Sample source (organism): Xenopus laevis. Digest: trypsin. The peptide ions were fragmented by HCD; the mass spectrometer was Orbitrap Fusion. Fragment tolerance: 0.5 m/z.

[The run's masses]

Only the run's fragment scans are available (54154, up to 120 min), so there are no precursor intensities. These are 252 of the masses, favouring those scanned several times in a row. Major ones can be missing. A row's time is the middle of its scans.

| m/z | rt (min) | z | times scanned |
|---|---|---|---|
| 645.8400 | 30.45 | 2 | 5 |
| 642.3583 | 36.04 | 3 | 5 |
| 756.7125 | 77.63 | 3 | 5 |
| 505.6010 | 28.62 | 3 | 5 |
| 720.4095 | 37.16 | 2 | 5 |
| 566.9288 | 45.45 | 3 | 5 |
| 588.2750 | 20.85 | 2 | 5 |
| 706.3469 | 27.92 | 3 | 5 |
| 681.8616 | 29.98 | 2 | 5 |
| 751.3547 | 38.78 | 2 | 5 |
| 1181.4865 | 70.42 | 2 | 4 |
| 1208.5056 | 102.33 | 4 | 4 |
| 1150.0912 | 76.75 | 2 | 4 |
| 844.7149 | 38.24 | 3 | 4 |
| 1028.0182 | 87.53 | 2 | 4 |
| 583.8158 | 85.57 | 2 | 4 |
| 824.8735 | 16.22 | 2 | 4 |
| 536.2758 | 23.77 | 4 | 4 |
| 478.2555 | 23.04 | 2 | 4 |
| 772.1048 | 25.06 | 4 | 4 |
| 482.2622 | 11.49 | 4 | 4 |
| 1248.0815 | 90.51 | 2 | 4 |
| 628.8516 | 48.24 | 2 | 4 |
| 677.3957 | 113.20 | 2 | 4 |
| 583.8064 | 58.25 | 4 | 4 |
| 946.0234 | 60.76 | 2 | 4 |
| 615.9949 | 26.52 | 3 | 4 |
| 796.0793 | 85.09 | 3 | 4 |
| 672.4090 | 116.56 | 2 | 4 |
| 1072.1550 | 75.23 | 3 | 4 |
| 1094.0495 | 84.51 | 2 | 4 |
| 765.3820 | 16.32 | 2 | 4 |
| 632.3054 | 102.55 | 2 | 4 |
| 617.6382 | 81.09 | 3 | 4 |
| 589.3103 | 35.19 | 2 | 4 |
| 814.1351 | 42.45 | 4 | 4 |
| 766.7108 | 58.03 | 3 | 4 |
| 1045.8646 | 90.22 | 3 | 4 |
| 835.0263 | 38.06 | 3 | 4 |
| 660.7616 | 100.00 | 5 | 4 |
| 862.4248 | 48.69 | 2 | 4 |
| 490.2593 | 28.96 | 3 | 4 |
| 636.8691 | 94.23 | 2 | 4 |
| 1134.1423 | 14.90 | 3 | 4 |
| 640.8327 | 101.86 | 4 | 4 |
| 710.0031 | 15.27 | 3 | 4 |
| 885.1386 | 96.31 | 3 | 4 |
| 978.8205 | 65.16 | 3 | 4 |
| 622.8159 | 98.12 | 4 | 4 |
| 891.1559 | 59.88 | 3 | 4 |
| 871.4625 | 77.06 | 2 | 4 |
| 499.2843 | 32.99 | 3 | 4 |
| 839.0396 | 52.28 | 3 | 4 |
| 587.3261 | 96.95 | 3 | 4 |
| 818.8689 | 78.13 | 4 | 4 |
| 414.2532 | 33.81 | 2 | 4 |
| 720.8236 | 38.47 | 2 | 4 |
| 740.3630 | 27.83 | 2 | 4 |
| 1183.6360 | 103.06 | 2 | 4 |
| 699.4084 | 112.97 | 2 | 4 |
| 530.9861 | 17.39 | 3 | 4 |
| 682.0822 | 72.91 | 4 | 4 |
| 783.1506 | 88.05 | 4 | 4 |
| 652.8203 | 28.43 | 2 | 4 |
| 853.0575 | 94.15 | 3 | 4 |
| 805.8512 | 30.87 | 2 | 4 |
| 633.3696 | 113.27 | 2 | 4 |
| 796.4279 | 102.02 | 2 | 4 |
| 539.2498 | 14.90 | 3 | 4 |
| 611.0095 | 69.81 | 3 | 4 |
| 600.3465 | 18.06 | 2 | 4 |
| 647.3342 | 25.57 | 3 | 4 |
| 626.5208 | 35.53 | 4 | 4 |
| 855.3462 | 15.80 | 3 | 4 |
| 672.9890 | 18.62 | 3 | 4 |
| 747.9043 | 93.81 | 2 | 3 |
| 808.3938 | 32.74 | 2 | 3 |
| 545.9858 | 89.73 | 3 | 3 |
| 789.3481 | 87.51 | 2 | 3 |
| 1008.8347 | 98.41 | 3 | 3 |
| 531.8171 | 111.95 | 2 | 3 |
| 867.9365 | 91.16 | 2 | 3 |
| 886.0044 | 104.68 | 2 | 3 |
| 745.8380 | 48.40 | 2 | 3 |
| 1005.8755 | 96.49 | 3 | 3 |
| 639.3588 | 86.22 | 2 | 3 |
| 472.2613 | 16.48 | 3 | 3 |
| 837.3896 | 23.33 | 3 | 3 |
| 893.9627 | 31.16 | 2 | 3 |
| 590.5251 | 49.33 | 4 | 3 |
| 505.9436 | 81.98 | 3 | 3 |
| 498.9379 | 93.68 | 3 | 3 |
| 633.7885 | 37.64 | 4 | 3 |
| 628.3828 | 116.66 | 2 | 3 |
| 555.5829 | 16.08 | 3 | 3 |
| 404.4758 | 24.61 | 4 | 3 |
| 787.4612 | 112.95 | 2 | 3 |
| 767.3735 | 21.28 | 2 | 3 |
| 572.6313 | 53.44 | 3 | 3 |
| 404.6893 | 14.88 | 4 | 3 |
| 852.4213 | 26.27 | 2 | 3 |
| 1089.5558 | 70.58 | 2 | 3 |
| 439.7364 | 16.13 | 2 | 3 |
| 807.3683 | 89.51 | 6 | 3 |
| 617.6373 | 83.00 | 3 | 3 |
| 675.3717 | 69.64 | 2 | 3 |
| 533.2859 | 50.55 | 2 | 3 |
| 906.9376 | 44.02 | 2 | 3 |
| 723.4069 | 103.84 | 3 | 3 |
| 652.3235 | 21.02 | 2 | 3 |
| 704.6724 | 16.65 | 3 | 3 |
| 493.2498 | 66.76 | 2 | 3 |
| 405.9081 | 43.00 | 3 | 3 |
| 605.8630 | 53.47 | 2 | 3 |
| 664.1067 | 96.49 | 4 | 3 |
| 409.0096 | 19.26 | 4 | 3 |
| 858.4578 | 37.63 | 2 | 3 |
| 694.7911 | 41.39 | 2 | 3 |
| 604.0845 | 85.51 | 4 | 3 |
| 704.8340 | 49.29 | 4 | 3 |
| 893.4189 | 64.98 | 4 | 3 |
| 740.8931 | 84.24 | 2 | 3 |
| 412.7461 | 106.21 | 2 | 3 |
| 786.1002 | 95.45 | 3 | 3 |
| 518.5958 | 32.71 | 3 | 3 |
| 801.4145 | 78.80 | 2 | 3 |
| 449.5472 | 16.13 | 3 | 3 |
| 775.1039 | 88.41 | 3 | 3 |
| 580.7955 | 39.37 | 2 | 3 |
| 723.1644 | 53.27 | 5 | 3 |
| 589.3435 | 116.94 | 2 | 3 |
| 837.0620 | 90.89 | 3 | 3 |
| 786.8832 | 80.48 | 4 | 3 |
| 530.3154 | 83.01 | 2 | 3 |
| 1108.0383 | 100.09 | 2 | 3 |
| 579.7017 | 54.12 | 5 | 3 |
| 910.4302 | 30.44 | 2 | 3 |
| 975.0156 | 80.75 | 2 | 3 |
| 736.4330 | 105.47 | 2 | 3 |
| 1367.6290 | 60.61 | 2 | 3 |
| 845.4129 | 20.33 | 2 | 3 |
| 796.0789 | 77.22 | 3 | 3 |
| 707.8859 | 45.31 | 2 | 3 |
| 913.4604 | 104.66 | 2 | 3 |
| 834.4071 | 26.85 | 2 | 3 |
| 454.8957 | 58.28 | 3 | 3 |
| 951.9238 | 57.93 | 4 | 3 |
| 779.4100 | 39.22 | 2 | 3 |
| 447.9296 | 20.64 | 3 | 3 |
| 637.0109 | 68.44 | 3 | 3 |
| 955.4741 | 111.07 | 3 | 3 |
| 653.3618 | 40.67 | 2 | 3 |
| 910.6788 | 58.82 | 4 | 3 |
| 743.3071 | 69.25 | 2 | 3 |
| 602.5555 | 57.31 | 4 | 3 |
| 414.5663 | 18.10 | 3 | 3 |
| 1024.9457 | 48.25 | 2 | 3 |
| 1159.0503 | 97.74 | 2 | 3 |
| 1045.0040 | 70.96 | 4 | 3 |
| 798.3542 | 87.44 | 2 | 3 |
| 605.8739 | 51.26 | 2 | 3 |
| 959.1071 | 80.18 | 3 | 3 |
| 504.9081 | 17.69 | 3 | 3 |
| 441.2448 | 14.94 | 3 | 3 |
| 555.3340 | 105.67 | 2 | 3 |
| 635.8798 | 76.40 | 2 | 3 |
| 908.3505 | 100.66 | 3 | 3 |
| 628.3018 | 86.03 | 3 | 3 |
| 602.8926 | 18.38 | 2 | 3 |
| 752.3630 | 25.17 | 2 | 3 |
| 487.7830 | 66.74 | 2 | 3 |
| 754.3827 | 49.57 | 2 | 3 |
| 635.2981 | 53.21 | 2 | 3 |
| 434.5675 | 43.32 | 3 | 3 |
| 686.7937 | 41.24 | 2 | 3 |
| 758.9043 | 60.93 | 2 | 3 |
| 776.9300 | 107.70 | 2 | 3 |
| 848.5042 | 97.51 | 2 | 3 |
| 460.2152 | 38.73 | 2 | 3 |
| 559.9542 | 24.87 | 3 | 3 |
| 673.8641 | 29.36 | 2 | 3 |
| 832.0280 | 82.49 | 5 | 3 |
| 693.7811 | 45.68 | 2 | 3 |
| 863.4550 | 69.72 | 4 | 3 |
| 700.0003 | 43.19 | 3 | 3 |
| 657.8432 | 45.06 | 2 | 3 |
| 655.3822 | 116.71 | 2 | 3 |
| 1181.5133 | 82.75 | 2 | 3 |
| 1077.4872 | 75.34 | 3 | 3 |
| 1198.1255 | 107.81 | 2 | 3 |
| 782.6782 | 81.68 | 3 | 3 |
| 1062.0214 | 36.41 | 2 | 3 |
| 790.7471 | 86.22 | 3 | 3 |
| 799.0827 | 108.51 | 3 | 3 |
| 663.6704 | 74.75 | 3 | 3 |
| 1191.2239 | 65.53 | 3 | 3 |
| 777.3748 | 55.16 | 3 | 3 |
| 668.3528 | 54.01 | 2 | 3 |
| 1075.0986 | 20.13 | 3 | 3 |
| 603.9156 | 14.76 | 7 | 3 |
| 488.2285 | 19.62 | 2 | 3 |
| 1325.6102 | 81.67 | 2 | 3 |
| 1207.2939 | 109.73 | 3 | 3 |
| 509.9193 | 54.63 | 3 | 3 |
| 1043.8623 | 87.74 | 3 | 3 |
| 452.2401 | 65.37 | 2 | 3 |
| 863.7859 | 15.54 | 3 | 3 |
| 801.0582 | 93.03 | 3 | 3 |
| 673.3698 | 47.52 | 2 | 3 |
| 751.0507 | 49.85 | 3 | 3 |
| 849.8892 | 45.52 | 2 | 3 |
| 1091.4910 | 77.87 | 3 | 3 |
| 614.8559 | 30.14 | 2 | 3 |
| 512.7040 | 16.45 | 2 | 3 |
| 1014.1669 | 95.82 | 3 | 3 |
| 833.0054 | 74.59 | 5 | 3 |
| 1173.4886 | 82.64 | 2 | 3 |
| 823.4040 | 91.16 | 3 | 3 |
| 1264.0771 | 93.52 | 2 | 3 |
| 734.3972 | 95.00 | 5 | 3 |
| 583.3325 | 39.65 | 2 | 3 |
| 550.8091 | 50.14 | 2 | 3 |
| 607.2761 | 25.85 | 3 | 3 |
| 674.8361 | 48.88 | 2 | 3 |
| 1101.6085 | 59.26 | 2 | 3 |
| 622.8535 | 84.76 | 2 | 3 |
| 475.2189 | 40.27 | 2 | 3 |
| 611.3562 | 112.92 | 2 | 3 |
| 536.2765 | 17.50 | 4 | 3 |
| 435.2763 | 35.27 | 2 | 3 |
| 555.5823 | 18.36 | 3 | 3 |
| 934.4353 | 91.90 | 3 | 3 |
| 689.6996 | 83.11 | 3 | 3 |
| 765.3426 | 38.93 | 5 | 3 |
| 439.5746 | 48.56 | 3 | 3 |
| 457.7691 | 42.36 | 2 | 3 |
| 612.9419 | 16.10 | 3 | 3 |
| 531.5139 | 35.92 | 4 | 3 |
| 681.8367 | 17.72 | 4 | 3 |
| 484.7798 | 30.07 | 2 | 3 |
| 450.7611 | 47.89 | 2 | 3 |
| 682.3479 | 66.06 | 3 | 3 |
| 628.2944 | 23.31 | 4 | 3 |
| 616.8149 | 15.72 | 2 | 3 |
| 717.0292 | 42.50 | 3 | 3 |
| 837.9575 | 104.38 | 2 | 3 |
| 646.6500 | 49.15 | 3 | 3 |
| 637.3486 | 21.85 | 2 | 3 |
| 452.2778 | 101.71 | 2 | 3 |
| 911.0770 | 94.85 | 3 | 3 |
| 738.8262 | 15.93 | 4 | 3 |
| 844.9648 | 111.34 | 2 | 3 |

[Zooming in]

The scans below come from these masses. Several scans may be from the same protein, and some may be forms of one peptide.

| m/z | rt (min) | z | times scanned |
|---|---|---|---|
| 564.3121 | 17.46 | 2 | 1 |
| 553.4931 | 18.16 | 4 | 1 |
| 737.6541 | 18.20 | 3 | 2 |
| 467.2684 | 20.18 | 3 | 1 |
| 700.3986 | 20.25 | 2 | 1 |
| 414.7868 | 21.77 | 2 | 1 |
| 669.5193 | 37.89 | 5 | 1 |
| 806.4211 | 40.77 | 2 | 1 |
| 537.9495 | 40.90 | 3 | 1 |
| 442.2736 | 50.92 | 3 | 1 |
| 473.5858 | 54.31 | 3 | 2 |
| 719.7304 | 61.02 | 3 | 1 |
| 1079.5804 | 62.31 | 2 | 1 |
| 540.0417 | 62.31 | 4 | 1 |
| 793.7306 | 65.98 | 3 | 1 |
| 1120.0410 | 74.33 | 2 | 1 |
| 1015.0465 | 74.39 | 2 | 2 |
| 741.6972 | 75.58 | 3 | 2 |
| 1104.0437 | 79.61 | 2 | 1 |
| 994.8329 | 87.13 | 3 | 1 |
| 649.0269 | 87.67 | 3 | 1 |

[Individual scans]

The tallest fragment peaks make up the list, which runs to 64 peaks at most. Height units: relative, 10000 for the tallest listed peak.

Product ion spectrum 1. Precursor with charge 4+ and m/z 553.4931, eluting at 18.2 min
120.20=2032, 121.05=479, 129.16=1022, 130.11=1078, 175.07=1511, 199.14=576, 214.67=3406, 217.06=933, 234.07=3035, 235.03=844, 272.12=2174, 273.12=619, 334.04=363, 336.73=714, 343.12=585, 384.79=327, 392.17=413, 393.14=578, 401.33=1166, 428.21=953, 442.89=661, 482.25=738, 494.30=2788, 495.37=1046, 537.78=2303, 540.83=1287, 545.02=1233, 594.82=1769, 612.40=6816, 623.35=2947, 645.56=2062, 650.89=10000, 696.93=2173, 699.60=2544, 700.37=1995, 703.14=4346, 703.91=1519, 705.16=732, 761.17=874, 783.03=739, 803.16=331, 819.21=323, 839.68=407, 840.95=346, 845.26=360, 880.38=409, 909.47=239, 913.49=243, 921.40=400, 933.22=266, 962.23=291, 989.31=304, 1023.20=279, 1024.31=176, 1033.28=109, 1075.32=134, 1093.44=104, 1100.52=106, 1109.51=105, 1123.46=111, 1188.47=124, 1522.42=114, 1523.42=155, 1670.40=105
Interpreted peaks: 120.20 (immonium F), 175.07 (y1), 214.67 (y3^2+), 234.07 (a2), 272.12 (y2), 336.73 (y5^2+), 401.33 (y6^2+ or b7-H2O^2+), 428.21 (y3), 494.30 (y8^2+), 537.78 (y9^2+), 594.82 (y10^2+), 612.40 (y16^3+), 623.35 (y11^2+), 650.89 (y17^3+), 696.93 (y12^2+ or b13-H2O^2+), 699.60 (y18^3+), 761.17 (b14-H2O^2+), 783.03 (y14^2+), 819.21 (b7), 913.49 (y7-NH3), 1023.20 (b9), 1024.31 (b9 13C), 1188.47 (y10)
Suggested sequence: NFDNRGDFGNSGEEEDRPR - secure, 99%
Source protein: Probable ATP-dependent RNA helicase DDX4 (ddx4, Q91372)

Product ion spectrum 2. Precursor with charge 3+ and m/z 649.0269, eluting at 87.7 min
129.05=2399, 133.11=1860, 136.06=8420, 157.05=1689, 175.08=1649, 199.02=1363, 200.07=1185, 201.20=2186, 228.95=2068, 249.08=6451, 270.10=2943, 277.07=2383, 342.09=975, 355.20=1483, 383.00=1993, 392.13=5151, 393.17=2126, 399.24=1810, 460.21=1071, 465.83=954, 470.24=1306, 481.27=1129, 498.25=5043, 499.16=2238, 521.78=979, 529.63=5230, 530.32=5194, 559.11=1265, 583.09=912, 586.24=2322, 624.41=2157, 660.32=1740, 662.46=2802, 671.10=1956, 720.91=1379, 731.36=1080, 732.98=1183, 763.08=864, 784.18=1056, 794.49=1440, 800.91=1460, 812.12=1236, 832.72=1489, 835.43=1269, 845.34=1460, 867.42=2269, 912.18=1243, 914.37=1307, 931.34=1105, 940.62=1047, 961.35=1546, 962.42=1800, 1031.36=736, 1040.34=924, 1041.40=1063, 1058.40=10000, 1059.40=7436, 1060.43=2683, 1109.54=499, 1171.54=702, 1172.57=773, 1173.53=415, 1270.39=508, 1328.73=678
Interpreted peaks: 129.05 (y1-H2O), 136.06 (immonium Y), 249.08 (a2), 277.07 (b2), 392.13 (b3), 481.27 (y9^2+ or y14^3+), 529.63 (y10^2+), 586.24 (y11^2+), 720.91 (y14^2+), 961.35 (y9), 1041.40 (b10 or y10-NH3), 1058.40 (y10), 1059.40 (y10 13C), 1171.54 (y11), 1270.39 (y12), 1328.73 (b13)
Suggested sequence: LYDILGVLPGASENDLKK - secure, 99%
Source protein: a variant or close relative of DnaJ homolog subfamily A member 2 (dnaja2.L, Q7ZWL4)

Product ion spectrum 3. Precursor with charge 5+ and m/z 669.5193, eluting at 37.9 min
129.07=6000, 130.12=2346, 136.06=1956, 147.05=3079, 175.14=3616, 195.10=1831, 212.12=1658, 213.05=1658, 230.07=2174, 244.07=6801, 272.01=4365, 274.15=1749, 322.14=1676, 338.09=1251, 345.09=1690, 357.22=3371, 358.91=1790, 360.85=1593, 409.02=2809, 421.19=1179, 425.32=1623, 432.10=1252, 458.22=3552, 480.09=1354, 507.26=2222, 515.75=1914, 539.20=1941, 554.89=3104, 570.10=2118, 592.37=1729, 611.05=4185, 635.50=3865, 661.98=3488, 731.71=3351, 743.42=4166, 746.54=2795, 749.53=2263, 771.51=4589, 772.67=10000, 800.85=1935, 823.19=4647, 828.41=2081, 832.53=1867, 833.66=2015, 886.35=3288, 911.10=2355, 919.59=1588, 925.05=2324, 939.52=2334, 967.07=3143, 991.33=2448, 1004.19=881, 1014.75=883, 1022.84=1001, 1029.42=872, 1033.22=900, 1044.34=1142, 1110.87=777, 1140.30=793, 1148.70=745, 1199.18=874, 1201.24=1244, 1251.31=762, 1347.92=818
Interpreted peaks: none made
Suggested sequence: not identified

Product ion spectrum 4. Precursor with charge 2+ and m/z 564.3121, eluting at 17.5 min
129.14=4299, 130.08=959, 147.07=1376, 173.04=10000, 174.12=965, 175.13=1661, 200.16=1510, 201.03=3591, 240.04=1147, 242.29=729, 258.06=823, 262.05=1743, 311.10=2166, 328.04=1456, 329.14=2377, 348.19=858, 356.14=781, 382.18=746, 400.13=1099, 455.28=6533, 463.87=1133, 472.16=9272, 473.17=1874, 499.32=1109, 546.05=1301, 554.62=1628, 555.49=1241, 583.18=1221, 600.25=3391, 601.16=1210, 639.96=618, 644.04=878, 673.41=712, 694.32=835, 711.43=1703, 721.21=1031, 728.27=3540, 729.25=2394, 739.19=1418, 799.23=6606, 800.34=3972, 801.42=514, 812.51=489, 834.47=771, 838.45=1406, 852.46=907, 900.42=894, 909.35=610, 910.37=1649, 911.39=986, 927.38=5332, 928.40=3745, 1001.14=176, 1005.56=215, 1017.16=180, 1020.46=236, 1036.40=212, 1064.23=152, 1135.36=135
Interpreted peaks: 173.04 (a2), 175.13 (y1), 201.03 (b2), 262.05 (y2), 311.10 (b3-H2O), 329.14 (b3), 382.18 (b4-H2O), 400.13 (b4), 472.16 (y4), 473.17 (y4 13C), 583.18 (y5-NH3), 600.25 (y5), 601.16 (y5 13C), 728.27 (y6), 799.23 (y7), 800.34 (y7 13C), 909.35 (y8-H2O), 910.37 (y8-NH3), 911.39 (y8-NH3 13C), 927.38 (y8), 928.40 (y8 13C)
Suggested sequence: SIQAQQPISR - secure, 99%
Source protein: Protein phosphatase 1 regulatory subunit 13 like L homeolog isoform X1 (ppp1r13l.L, A0A8J1LG47)

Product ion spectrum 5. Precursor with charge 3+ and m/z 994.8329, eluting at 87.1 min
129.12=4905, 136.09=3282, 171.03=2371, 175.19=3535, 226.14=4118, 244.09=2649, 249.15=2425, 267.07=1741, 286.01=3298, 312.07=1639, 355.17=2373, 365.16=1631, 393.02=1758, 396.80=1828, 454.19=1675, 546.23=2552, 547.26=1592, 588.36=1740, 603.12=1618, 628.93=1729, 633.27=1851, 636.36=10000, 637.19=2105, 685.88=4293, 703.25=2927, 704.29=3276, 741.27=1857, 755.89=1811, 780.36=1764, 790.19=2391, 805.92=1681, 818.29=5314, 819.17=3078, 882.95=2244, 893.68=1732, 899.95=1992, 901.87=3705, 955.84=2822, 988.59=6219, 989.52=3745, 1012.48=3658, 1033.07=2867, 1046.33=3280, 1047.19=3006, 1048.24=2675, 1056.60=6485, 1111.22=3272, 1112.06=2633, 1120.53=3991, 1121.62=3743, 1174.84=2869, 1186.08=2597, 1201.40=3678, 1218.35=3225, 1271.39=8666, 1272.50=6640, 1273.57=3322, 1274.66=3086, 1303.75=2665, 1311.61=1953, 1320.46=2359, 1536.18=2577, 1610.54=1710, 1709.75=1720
Interpreted peaks: 136.09 (immonium Y), 171.03 (b2), 175.19 (y1), 286.01 (b3), 312.07 (y2), 393.02 (y3-H2O), 636.36 (y10^2+), 685.88 (y11^2+), 703.25 (y5), 741.27 (b7), 780.36 (y19^3+), 805.92 (b14^2+), 818.29 (y6), 819.17 (y6 13C), 1046.33 (y8), 1056.60 (y17^2+), 1120.53 (y18^2+), 1218.35 (b11), 1271.39 (y10), 1272.50 (y10 13C), 1610.54 (b14), 1709.75 (b15)
Suggested sequence: GLDIENVQHVINYDVPKEVDEYVHR isolated at M+2 - secure, 99%
Source protein: Probable ATP-dependent RNA helicase DDX4 (ddx4, Q91372)

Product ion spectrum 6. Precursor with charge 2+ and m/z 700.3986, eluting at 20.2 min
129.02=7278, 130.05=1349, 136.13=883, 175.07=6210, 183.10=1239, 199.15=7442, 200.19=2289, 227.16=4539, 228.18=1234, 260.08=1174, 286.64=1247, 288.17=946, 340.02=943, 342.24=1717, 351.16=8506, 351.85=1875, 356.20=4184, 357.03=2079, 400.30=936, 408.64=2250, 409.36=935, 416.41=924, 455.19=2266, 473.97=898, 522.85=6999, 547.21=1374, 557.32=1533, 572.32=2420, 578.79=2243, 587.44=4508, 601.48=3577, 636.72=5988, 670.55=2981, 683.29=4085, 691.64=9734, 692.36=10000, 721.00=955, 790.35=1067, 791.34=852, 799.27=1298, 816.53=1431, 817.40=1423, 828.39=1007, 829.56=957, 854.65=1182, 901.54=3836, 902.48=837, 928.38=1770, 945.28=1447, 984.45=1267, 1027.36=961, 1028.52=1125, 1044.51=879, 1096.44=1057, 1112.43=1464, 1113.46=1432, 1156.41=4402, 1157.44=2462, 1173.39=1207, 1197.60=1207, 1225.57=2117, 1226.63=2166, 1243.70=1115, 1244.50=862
Interpreted peaks: 175.07 (y1), 199.15 (a2), 227.16 (b2), 288.17 (y2), 351.16 (y5^2+), 356.20 (b3), 408.64 (y6^2+), 455.19 (b4), 522.85 (y8^2+), 572.32 (y4), 587.44 (y9^2+), 691.64 (precursor-H2O^2+), 692.36 (precursor-NH3^2+), 816.53 (y6), 828.39 (b7), 928.38 (y7-NH3), 984.45 (b8), 1044.51 (y8), 1112.43 (b9), 1197.60 (a10), 1225.57 (b10)
Suggested sequence: LIEVEDERKLR - secure, 99%
Source protein: Small ribosomal subunit protein eS6 (rps6, P39017)

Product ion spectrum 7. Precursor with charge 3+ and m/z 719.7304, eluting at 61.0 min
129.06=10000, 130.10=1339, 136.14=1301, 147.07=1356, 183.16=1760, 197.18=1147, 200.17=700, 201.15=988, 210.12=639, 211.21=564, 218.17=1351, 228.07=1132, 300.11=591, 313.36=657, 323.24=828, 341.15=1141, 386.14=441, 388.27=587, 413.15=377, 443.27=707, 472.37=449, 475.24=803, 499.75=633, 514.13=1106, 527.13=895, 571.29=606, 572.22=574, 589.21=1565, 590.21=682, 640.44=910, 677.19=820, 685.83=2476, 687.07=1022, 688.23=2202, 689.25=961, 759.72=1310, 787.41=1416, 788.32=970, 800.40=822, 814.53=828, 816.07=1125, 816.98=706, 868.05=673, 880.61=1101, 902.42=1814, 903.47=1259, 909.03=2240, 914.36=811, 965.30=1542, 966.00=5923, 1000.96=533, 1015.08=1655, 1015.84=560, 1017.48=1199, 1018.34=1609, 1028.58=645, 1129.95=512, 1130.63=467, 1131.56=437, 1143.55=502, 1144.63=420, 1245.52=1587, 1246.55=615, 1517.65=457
Interpreted peaks: 129.06 (y1-H2O), 147.07 (y1), 210.12 (b2-H2O), 218.17 (y2), 228.07 (b2), 323.24 (b3-H2O), 341.15 (b3), 388.27 (y4), 475.24 (y5), 514.13 (b10^2+), 527.13 (b5), 589.21 (y6), 590.21 (y6 13C), 640.44 (b6), 685.83 (b13^2+), 688.23 (y7), 689.25 (y7 13C), 759.72 (y15^2+), 787.41 (y8), 816.07 (y16^2+), 880.61 (y17^2+), 902.42 (y9), 903.47 (y9 13C), 909.03 (y18^2+), 914.36 (b18^2+), 966.00 (y19^2+), 1015.08 (y20^2+), 1017.48 (y10), 1130.63 (y11), 1245.52 (y12), 1246.55 (y12 13C), 1517.65 (y15)
Suggested sequence: KVIGELSGKDLDDVVNSGLAK - secure, 99%
Source protein: Large ribosomal subunit protein P2 (XELAEV_18011978mg, A0A974HXZ6)

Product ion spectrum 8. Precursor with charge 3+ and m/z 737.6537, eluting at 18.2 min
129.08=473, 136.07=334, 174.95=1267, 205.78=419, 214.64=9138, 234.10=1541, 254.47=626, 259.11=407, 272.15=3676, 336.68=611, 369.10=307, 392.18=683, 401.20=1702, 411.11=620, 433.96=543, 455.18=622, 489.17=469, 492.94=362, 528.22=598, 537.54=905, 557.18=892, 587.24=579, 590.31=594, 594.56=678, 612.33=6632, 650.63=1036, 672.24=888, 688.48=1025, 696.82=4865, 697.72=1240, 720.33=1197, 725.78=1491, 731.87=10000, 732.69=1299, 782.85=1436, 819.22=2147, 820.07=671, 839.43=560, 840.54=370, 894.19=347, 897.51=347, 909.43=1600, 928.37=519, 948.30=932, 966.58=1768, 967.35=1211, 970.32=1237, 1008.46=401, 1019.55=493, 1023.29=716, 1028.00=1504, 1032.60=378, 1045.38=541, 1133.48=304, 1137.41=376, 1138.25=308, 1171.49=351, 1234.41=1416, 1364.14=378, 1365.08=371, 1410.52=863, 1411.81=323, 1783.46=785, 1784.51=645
Same neutral mass as scan 1, in a different charge state and at about the same time. Shared peaks include scan 1's y2, y3^2+, y5^2+, y9^2+, y10^2+, y14^2+, y16^3+ and y17^3+.
Interpreted peaks: 174.95 (y1), 214.64 (y3^2+), 234.10 (a2), 272.15 (y2), 336.68 (y5^2+), 401.20 (y6^2+ or b7-H2O^2+), 411.11 (y3-NH3), 537.54 (y9^2+), 594.56 (y10^2+), 612.33 (y16^3+), 650.63 (y17^3+), 672.24 (y5), 696.82 (y12^2+), 731.87 (precursor-H2O^3+), 782.85 (y14^2+), 819.22 (b7), 820.07 (b7 13C), 948.30 (b8-H2O), 966.58 (y17-H2O^2+ or b8), 970.32 (b17^2+ or y8-NH3), 1023.29 (b9), 1137.41 (b10), 1138.25 (b10 13C), 1171.49 (y10-NH3), 1410.52 (b13), 1783.46 (b16), 1784.51 (b16 13C)
Suggested sequence: NFDNRGDFGNSGEEEDRPR - secure, 99%
Source protein: Probable ATP-dependent RNA helicase DDX4 (ddx4, Q91372)

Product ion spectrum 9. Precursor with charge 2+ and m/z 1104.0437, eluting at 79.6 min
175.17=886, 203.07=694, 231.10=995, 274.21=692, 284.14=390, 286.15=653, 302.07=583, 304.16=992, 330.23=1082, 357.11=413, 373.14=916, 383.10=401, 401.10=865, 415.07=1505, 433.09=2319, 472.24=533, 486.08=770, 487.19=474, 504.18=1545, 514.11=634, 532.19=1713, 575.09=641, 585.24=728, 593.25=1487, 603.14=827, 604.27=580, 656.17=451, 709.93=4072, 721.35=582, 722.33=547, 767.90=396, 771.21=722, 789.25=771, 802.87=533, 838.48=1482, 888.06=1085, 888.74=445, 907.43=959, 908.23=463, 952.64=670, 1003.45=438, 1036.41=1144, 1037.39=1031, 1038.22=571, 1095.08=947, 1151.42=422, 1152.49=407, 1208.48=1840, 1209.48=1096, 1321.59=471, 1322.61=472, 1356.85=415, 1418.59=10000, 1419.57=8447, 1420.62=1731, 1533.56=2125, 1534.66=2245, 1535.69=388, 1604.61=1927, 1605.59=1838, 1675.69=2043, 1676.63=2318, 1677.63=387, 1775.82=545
Interpreted peaks: 175.17 (y1 or a2), 203.07 (b2), 274.21 (y2), 286.15 (b3-H2O), 304.16 (b3), 373.14 (y3), 415.07 (b4-H2O), 433.09 (b4), 504.18 (a5), 514.11 (b5-H2O), 532.19 (b5), 585.24 (b6-H2O), 593.25 (y5), 603.14 (b6), 656.17 (b7-H2O), 709.93 (y12^2+), 721.35 (y6), 771.21 (b8-H2O), 789.25 (b8), 802.87 (y14^2+), 838.48 (y15^2+), 888.06 (y16^2+), 907.43 (y7), 908.23 (y7 13C), 952.64 (y17^2+), 1036.41 (y8), 1095.08 (precursor-H2O^2+), 1151.42 (y9), 1208.48 (y10), 1209.48 (y10 13C), 1321.59 (y11), 1322.61 (y11 13C), 1418.59 (y12), 1419.57 (y12 13C), 1533.56 (y13), 1534.66 (y13 13C), 1604.61 (y14), 1605.59 (y14 13C), 1675.69 (y15), 1676.63 (y15 13C)
Suggested sequence: MATEVAADPLGDEWKGYVVR - secure, 99%
Source protein: Small ribosomal subunit protein eS6 (rps6, P39017)

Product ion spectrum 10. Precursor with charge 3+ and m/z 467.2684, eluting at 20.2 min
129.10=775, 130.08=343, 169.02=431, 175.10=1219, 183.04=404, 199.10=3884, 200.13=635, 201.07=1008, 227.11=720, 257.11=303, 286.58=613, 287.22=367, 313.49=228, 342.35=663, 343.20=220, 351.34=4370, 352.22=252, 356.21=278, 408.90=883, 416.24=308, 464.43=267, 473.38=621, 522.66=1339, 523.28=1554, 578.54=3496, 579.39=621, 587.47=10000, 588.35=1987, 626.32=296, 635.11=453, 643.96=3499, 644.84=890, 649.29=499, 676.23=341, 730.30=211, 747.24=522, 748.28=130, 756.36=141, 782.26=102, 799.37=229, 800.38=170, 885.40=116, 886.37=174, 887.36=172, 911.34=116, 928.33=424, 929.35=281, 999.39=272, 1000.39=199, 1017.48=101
Same neutral mass as scan 6, in a different charge state and at about the same time. The peaks in common include that scan's b2, b3, y1, y5^2+, y6^2+, y8^2+ and y9^2+.
Interpreted peaks: 175.10 (y1), 199.10 (a2), 227.11 (b2), 351.34 (y5^2+), 356.21 (b3), 408.90 (y6^2+), 416.24 (y3), 473.38 (y7^2+), 523.28 (y8^2+), 578.54 (y9-H2O^2+), 587.47 (y9^2+), 643.96 (y10^2+)
Suggested sequence: LIEVEDERKLR - secure, 99%
Source protein: Small ribosomal subunit protein eS6 (rps6, P39017)

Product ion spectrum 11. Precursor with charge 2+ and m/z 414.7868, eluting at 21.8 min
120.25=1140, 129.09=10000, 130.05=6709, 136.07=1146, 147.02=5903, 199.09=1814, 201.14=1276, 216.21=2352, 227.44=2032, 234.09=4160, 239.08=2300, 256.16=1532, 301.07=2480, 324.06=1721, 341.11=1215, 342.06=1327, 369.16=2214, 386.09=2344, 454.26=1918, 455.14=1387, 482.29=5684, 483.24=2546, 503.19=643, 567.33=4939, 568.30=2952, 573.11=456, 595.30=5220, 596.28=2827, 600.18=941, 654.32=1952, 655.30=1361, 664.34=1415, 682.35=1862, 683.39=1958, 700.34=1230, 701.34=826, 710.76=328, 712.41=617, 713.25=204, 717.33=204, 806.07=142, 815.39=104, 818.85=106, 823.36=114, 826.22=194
Interpreted peaks: 129.09 (y1-H2O), 147.02 (y1), 234.09 (y2), 239.08 (b2-NH3), 256.16 (b2), 341.11 (a3), 369.16 (b3), 454.26 (a4), 482.29 (b4), 595.30 (b5), 664.34 (b6-H2O), 682.35 (b6), 712.41 (y6-NH3), 713.25 (y6-NH3 13C)
Suggested sequence: VRLLLSK - favoured, 75%; alternatively none of these - outside chance, 25%
Source protein: Small ribosomal subunit protein eS6 (rps6, P39017), if the peptide is right

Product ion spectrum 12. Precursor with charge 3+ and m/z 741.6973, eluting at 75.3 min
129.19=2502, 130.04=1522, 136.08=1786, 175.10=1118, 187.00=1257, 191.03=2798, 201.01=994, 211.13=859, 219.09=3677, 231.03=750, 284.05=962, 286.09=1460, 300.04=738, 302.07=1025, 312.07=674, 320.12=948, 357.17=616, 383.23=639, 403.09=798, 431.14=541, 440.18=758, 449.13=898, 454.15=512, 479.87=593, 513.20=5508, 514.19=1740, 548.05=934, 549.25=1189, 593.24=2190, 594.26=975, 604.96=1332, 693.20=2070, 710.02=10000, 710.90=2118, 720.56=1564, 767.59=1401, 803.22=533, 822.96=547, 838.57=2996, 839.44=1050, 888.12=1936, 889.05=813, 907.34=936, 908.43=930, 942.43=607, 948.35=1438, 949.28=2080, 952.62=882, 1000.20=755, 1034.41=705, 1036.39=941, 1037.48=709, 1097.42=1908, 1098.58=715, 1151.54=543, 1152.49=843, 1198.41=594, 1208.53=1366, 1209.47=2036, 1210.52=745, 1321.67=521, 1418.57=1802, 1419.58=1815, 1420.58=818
Compared with scan 9, the neutral mass is about 16.00 Da heavier. The peaks in common include that scan's y10, y11, y12, y12^2+, y14^2+, y15^2+, y16^2+ and y17^2+. Moved by the same mass: scan 9's b2 to 219.09, b3 to 320.12, b4 to 449.13, b5 to 548.05.
Interpreted peaks: 136.08 (immonium Y), 175.10 (y1), 187.00 (y3^2+), 191.03 (a2), 201.01 (b2-H2O), 219.09 (b2), 302.07 (b3-H2O), 320.12 (b3), 431.14 (b4-H2O), 449.13 (b4), 454.15 (y7^2+), 548.05 (b5), 593.24 (y5), 604.96 (y10^2+), 710.02 (y12^2+), 767.59 (y13^2+), 803.22 (y14^2+), 838.57 (y15^2+), 888.12 (y16^2+), 907.34 (y7), 952.62 (y17^2+), 1036.39 (y8), 1037.48 (y8 13C), 1151.54 (y9), 1208.53 (y10), 1321.67 (y11), 1418.57 (y12), 1419.58 (y12 13C)
Suggested sequence: M(ox)ATEVAADPLGDEWKGYVVR - secure, 99%
Source protein: Small ribosomal subunit protein eS6 (rps6, P39017)

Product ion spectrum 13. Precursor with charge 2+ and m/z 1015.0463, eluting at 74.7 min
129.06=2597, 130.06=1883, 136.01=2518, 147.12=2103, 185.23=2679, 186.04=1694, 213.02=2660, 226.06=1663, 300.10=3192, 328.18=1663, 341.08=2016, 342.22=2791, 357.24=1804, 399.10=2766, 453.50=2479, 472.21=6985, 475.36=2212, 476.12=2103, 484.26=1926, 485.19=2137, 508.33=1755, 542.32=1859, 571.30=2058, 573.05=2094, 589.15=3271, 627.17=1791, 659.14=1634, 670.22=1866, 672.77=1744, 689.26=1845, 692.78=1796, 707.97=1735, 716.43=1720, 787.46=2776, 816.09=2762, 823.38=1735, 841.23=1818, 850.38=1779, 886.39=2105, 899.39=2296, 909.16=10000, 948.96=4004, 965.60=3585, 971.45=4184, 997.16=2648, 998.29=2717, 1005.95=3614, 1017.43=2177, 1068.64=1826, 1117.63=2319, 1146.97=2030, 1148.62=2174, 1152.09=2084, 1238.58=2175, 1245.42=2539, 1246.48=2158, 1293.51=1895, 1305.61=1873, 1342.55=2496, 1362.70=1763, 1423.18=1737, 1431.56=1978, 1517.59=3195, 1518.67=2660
Against scan 7, the neutral mass is about 128.09 Da lighter. Shared peaks include scan 7's y6, y8, y10, y12, y15, y16^2+, y18^2+ and y19^2+. Moved by the same mass: scan 7's b3 to 213.02 (b2 here), b5 to 399.10 (b4 here).
Interpreted peaks: 129.06 (y1-H2O), 147.12 (y1), 185.23 (a2), 213.02 (b2), 399.10 (b4), 475.36 (y5), 484.26 (a5), 571.30 (a6 or y6-H2O), 589.15 (y6), 670.22 (y7-H2O), 787.46 (y8), 816.09 (y16^2+), 899.39 (b9), 909.16 (y18^2+), 965.60 (y19^2+), 1005.95 (precursor-H2O^2+), 1017.43 (y10), 1245.42 (y12), 1246.48 (y12 13C), 1517.59 (y15), 1518.67 (y15 13C)
Suggested sequence: VIGELSGKDLDDVVNSGLAK - secure, 99%
Source protein: Large ribosomal subunit protein P2 (XELAEV_18011978mg, A0A974HXZ6)

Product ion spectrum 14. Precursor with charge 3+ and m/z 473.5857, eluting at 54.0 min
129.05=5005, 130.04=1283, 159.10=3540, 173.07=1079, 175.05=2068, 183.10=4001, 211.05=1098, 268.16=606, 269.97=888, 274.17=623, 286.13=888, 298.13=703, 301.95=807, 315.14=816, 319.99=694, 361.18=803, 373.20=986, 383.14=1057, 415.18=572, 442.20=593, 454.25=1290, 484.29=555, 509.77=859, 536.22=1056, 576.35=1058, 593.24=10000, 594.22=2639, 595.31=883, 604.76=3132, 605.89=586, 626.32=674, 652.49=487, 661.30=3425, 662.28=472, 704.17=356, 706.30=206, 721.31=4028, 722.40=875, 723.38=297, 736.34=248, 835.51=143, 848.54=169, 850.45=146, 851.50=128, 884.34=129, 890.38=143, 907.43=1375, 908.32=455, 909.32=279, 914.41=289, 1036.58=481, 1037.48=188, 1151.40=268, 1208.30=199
Compared with scan 9, the neutral mass is about 788.34 Da lighter. Recurring here: that scan's y2, y3, y5, y6, y7, y8 and y9.
Interpreted peaks: 159.10 (immonium W), 175.05 (y1), 183.10 (a2), 211.05 (b2), 268.16 (b3), 274.17 (y2), 361.18 (y6^2+), 373.20 (y3), 383.14 (b4), 442.20 (b8^2+), 454.25 (y7^2+), 509.77 (y8-H2O^2+), 536.22 (y4), 576.35 (y9^2+), 593.24 (y5), 594.22 (y5 13C), 604.76 (y10^2+), 652.49 (y11-H2O^2+), 661.30 (y11^2+), 721.31 (y6), 722.40 (y6 13C), 907.43 (y7), 908.32 (y7 13C), 1036.58 (y8), 1037.48 (y8 13C), 1151.40 (y9)
Suggested sequence: PLGDEWKGYVVR - secure, 99%
Source protein: Small ribosomal subunit protein eS6 (rps6, P39017)

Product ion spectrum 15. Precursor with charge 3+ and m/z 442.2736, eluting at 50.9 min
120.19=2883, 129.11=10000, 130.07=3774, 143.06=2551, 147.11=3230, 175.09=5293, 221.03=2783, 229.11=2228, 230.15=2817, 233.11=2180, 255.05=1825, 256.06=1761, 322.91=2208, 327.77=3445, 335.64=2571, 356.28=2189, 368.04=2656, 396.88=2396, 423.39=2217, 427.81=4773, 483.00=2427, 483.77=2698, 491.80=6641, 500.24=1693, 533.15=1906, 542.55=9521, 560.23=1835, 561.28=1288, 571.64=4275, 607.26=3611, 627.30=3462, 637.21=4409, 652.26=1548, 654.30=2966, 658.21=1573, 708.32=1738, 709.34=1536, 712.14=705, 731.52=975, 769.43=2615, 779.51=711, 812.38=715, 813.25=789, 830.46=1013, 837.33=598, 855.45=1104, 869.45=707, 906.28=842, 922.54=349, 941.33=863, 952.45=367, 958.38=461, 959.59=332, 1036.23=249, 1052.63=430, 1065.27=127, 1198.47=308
Interpreted peaks: 129.11 (b2), 175.09 (y1), 427.81 (y7^2+), 483.00 (y8-H2O^2+), 491.80 (y8^2+), 542.55 (y9^2+), 627.30 (y11^2+), 654.30 (y5)
Suggested sequence: AGLTQSIPILRR - secure, 99%
Source protein: Protein PRRC2B isoform X1 (prrc2b.S, A0A8J0TPU3)

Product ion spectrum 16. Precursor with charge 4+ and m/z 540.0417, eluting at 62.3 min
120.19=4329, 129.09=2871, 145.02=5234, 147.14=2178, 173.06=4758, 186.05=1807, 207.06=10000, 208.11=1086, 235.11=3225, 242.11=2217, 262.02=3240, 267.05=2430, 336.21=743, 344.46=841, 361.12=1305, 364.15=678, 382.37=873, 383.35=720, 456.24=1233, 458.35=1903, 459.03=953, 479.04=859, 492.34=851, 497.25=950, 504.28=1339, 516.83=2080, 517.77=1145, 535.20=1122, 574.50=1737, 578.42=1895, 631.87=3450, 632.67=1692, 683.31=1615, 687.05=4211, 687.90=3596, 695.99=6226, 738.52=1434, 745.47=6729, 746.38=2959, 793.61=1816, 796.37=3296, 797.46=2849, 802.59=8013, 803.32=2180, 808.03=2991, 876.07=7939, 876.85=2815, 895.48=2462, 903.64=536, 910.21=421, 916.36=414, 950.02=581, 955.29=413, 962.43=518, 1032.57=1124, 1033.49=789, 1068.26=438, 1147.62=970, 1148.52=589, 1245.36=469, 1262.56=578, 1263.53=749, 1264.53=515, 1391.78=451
Interpreted peaks: 120.19 (immonium F), 129.09 (y1-H2O), 145.02 (a2), 147.14 (y1), 173.06 (b2), 242.11 (b3-H2O), 456.24 (y4), 516.83 (y9^2+), 574.50 (y10^2+), 631.87 (y11^2+ or b11^2+), 683.31 (y6), 687.05 (y12-H2O^2+), 695.99 (y12^2+), 745.47 (y13^2+), 793.61 (y14-H2O^2+), 796.37 (y7), 802.59 (y14^2+), 876.07 (y15^2+), 895.48 (b8 or y8), 950.02 (y16^2+), 1032.57 (y9), 1033.49 (y9 13C), 1147.62 (y10), 1148.52 (y10 13C)
Suggested sequence: ATSFFNVQDDHVIARPLVK - secure, 99%
Source protein: Probable ATP-dependent RNA helicase DDX4 (ddx4, Q91372)

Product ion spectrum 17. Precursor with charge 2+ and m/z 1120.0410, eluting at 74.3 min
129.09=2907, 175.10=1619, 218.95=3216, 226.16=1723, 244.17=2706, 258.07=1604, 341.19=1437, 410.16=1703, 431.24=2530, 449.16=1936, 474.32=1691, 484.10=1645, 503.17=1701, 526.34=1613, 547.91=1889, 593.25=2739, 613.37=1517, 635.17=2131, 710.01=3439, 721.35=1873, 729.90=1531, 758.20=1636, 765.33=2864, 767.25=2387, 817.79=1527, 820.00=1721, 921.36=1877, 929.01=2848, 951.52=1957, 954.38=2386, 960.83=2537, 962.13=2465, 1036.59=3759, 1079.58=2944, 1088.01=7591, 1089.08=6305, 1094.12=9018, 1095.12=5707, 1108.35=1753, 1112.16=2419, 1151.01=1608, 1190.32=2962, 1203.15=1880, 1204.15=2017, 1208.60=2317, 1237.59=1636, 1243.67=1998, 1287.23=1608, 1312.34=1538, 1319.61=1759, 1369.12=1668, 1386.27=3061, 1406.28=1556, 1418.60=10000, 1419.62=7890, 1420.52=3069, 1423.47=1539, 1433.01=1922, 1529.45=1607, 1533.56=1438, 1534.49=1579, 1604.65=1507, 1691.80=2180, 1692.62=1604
Against scan 14, this peptide measures about 820.33 Da heavier. Shared peaks include scan 14's y1, y5, y6 and y8.
Interpreted peaks: 175.10 (y1), 218.95 (b2), 431.24 (b4-H2O), 449.16 (b4), 547.91 (b5), 593.25 (y5), 635.17 (b6), 710.01 (y12^2+), 721.35 (y6), 767.25 (y13^2+), 1036.59 (y8), 1208.60 (y10), 1418.60 (y12), 1419.62 (y12 13C), 1533.56 (y13), 1534.49 (y13 13C), 1604.65 (y14), 1691.80 (y15), 1692.62 (y15 13C)
Suggested sequence: M(ox)ATEVSADPLGDEWKGYVVR - secure, 99%
Source protein: a variant or close relative of Small ribosomal subunit protein eS6 (rps6, P39017)

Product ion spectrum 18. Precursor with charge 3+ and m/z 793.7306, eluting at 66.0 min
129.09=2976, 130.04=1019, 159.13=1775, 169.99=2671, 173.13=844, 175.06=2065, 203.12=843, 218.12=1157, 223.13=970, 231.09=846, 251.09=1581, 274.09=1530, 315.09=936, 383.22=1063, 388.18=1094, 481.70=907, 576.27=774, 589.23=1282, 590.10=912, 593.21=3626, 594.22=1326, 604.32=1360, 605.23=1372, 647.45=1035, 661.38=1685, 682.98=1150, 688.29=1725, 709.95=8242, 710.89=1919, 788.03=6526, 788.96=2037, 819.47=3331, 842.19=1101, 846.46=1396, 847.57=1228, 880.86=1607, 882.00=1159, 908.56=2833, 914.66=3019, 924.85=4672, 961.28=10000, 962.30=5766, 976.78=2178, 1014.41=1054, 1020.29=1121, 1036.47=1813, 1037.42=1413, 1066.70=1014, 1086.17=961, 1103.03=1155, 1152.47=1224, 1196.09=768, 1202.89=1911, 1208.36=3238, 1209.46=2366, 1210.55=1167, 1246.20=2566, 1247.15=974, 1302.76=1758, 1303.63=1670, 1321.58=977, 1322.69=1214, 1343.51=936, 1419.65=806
Relative to scan 14, the neutral mass is about 960.43 Da heavier. The peaks in common include that scan's y1, y2, y5, y8, y10^2+ and y11^2+. Shifted by that mass: scan 14's b4 to 1343.51 (b13 here).
Interpreted peaks: 129.09 (a1), 159.13 (immonium W), 175.06 (y1), 274.09 (y2), 388.18 (b7^2+), 589.23 (b5), 593.21 (y5), 594.22 (y5 13C), 605.23 (y10^2+), 661.38 (y11^2+), 688.29 (b6), 709.95 (y12^2+), 788.03 (precursor-H2O^3+), 846.46 (y15^2+ or b8), 961.28 (b9), 962.30 (b9 13C), 1036.47 (y8), 1037.42 (y8 13C), 1103.03 (b20^2+ or y20-H2O^2+), 1208.36 (y10), 1209.46 (y10 13C), 1321.58 (y11), 1343.51 (b13)
Suggested sequence: RMATEVSADPLGDEWKGYVVR - secure, 98%
Source protein: a variant or close relative of Small ribosomal subunit protein eS6 (rps6, P39017)

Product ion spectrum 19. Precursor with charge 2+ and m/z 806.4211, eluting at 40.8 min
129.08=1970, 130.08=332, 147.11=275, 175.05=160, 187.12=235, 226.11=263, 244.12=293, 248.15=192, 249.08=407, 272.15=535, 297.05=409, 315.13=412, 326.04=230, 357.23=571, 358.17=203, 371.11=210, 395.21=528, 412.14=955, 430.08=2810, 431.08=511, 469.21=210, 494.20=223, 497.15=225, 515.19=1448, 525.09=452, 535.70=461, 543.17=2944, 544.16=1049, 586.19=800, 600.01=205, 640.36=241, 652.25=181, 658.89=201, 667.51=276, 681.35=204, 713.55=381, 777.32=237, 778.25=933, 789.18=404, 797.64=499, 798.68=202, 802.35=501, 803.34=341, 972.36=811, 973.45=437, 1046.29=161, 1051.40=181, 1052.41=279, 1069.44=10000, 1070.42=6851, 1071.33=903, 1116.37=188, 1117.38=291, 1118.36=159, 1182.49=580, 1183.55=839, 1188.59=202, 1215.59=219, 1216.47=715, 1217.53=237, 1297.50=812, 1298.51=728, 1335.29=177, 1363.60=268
Interpreted peaks: 175.05 (y1), 272.15 (y2), 297.05 (b3-H2O), 315.13 (b3), 371.11 (y3), 412.14 (b4-H2O), 430.08 (b4), 431.08 (b4 13C), 515.19 (a5), 525.09 (b5-H2O), 543.17 (b5), 544.16 (b5 13C), 586.19 (y5), 778.25 (y14^2+), 802.35 (y7), 972.36 (y9), 973.45 (y9 13C), 1051.40 (y10-H2O), 1052.41 (y10-NH3), 1069.44 (y10), 1070.42 (y10 13C), 1182.49 (y11), 1297.50 (y12), 1298.51 (y12 13C)
Suggested sequence: GEKDIPGLTDNTVPR - secure, 99%
Source protein: Small ribosomal subunit protein eS6 (rps6, P39017)

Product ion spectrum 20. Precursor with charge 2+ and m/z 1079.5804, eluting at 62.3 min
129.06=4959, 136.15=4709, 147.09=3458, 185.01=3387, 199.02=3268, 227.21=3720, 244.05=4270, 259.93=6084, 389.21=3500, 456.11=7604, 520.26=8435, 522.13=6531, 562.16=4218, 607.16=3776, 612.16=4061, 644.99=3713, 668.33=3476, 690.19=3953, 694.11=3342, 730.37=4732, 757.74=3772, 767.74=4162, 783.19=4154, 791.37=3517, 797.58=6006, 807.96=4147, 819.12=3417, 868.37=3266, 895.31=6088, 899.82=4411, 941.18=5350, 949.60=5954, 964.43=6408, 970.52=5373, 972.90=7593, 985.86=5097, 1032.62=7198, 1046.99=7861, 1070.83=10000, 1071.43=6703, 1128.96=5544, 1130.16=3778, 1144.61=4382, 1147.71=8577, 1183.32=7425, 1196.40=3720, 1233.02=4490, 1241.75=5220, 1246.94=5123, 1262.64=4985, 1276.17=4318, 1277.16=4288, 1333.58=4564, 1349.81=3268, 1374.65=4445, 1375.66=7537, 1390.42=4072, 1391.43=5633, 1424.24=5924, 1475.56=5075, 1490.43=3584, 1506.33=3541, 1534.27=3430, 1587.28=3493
Interpreted peaks: 129.06 (y1-H2O), 147.09 (y1), 259.93 (b3), 456.11 (y4), 612.16 (y5), 668.33 (b6), 895.31 (b8), 949.60 (y16^2+), 1032.62 (y9), 1147.71 (y10), 1262.64 (y11), 1390.42 (y12)
Suggested sequence: ATSFFNVQDDHVIARPLVK isolated at M+1 - secure, 99%
Source protein: Probable ATP-dependent RNA helicase DDX4 (ddx4, Q91372)

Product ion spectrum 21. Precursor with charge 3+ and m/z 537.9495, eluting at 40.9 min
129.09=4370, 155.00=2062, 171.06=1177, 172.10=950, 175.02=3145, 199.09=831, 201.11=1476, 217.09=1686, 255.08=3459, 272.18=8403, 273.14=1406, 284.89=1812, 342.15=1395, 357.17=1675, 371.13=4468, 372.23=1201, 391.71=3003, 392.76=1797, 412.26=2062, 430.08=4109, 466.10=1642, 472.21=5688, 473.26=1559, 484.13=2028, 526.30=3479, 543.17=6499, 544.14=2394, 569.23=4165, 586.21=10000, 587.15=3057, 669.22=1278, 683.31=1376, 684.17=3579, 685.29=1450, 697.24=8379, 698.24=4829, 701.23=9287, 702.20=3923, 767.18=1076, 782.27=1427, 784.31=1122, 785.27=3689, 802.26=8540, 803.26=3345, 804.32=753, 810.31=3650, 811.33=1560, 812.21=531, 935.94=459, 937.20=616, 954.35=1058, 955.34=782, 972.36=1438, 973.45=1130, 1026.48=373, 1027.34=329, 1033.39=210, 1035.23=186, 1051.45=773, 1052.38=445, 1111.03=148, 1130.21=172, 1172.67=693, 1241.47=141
The same neutral mass as scan 19, at another charge and at about the same time. The peaks in common include that scan's b4, b5, y1, y3, y5, y7 and y9.
Interpreted peaks: 175.02 (y1), 255.08 (y2-NH3), 272.18 (y2 or b5^2+), 371.13 (y3), 372.23 (y3 13C), 430.08 (b4), 472.21 (y4), 473.26 (y4 13C), 543.17 (b5), 544.14 (b5 13C), 569.23 (y5-NH3), 586.21 (y5), 587.15 (y5 13C), 683.31 (y6-H2O), 697.24 (b7), 698.24 (b7 13C), 701.23 (y6), 702.20 (y6 13C), 784.31 (y7-H2O), 802.26 (y7), 803.26 (y7 13C), 810.31 (b8), 811.33 (b8 13C), 972.36 (y9), 973.45 (y9 13C), 1026.48 (b10), 1051.45 (y10-H2O), 1052.38 (y10-H2O 13C), 1241.47 (b12)
Suggested sequence: GEKDIPGLTDNTVPR - secure, 99%
Source protein: Small ribosomal subunit protein eS6 (rps6, P39017)

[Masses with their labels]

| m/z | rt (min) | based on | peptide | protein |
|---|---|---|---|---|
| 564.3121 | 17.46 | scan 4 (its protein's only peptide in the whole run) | SIQAQQPISR | ppp1r13l.L (rests on one peptide) |
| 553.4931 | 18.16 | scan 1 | NFDNRGDFGNSGEEEDRPR | ddx4 |
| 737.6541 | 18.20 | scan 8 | NFDNRGDFGNSGEEEDRPR | ddx4 |
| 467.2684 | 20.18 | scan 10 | LIEVEDERKLR | rps6 |
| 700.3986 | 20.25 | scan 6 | LIEVEDERKLR | rps6 |
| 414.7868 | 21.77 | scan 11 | VRLLLSK (uncertain) | rps6, if the peptide is right |
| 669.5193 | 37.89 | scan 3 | unknown | - |
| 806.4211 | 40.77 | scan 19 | GEKDIPGLTDNTVPR | rps6 |
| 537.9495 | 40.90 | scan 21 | GEKDIPGLTDNTVPR | rps6 |
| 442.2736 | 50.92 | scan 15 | AGLTQSIPILRR | prrc2b.S |
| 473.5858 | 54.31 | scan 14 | PLGDEWKGYVVR | rps6 |
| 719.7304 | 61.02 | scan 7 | KVIGELSGKDLDDVVNSGLAK | Large ribosomal subunit protein P2 (A0A974HXZ6) |
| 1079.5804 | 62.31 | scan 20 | ATSFFNVQDDHVIARPLVK isolated at M+1 | ddx4 |
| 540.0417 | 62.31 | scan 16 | ATSFFNVQDDHVIARPLVK | ddx4 |
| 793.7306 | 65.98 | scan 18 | RMATEVSADPLGDEWKGYVVR | a variant or close relative of rps6 |
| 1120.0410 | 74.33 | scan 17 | M(ox)ATEVSADPLGDEWKGYVVR | a variant or close relative of rps6 |
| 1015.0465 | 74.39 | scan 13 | VIGELSGKDLDDVVNSGLAK | Large ribosomal subunit protein P2 (A0A974HXZ6) |
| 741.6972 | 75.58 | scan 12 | M(ox)ATEVAADPLGDEWKGYVVR | rps6 |
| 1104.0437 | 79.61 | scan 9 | MATEVAADPLGDEWKGYVVR | rps6 |
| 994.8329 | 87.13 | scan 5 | GLDIENVQHVINYDVPKEVDEYVHR isolated at M+2 | ddx4 |
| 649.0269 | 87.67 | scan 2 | LYDILGVLPGASENDLKK | a variant or close relative of dnaja2.L |

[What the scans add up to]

- Scans 1, 5, 8, 16 and 20: 3 peptides of Probable ATP-dependent RNA helicase DDX4 (ddx4, Q91372). These scans cover residues 154-172, 589-613 and 626-644 of its 700 residues.
- Scans 6, 9, 10, 12, 14, 17, 18, 19 and 21: 6 peptides of Small ribosomal subunit protein eS6 (rps6, P39017) or of its close relatives. Scan 11 may belong here too.
- Scans 7 and 13: 2 peptides of Large ribosomal subunit protein P2 (XELAEV_18011978mg, A0A974HXZ6). These scans cover residues 65-85 of its 135 residues.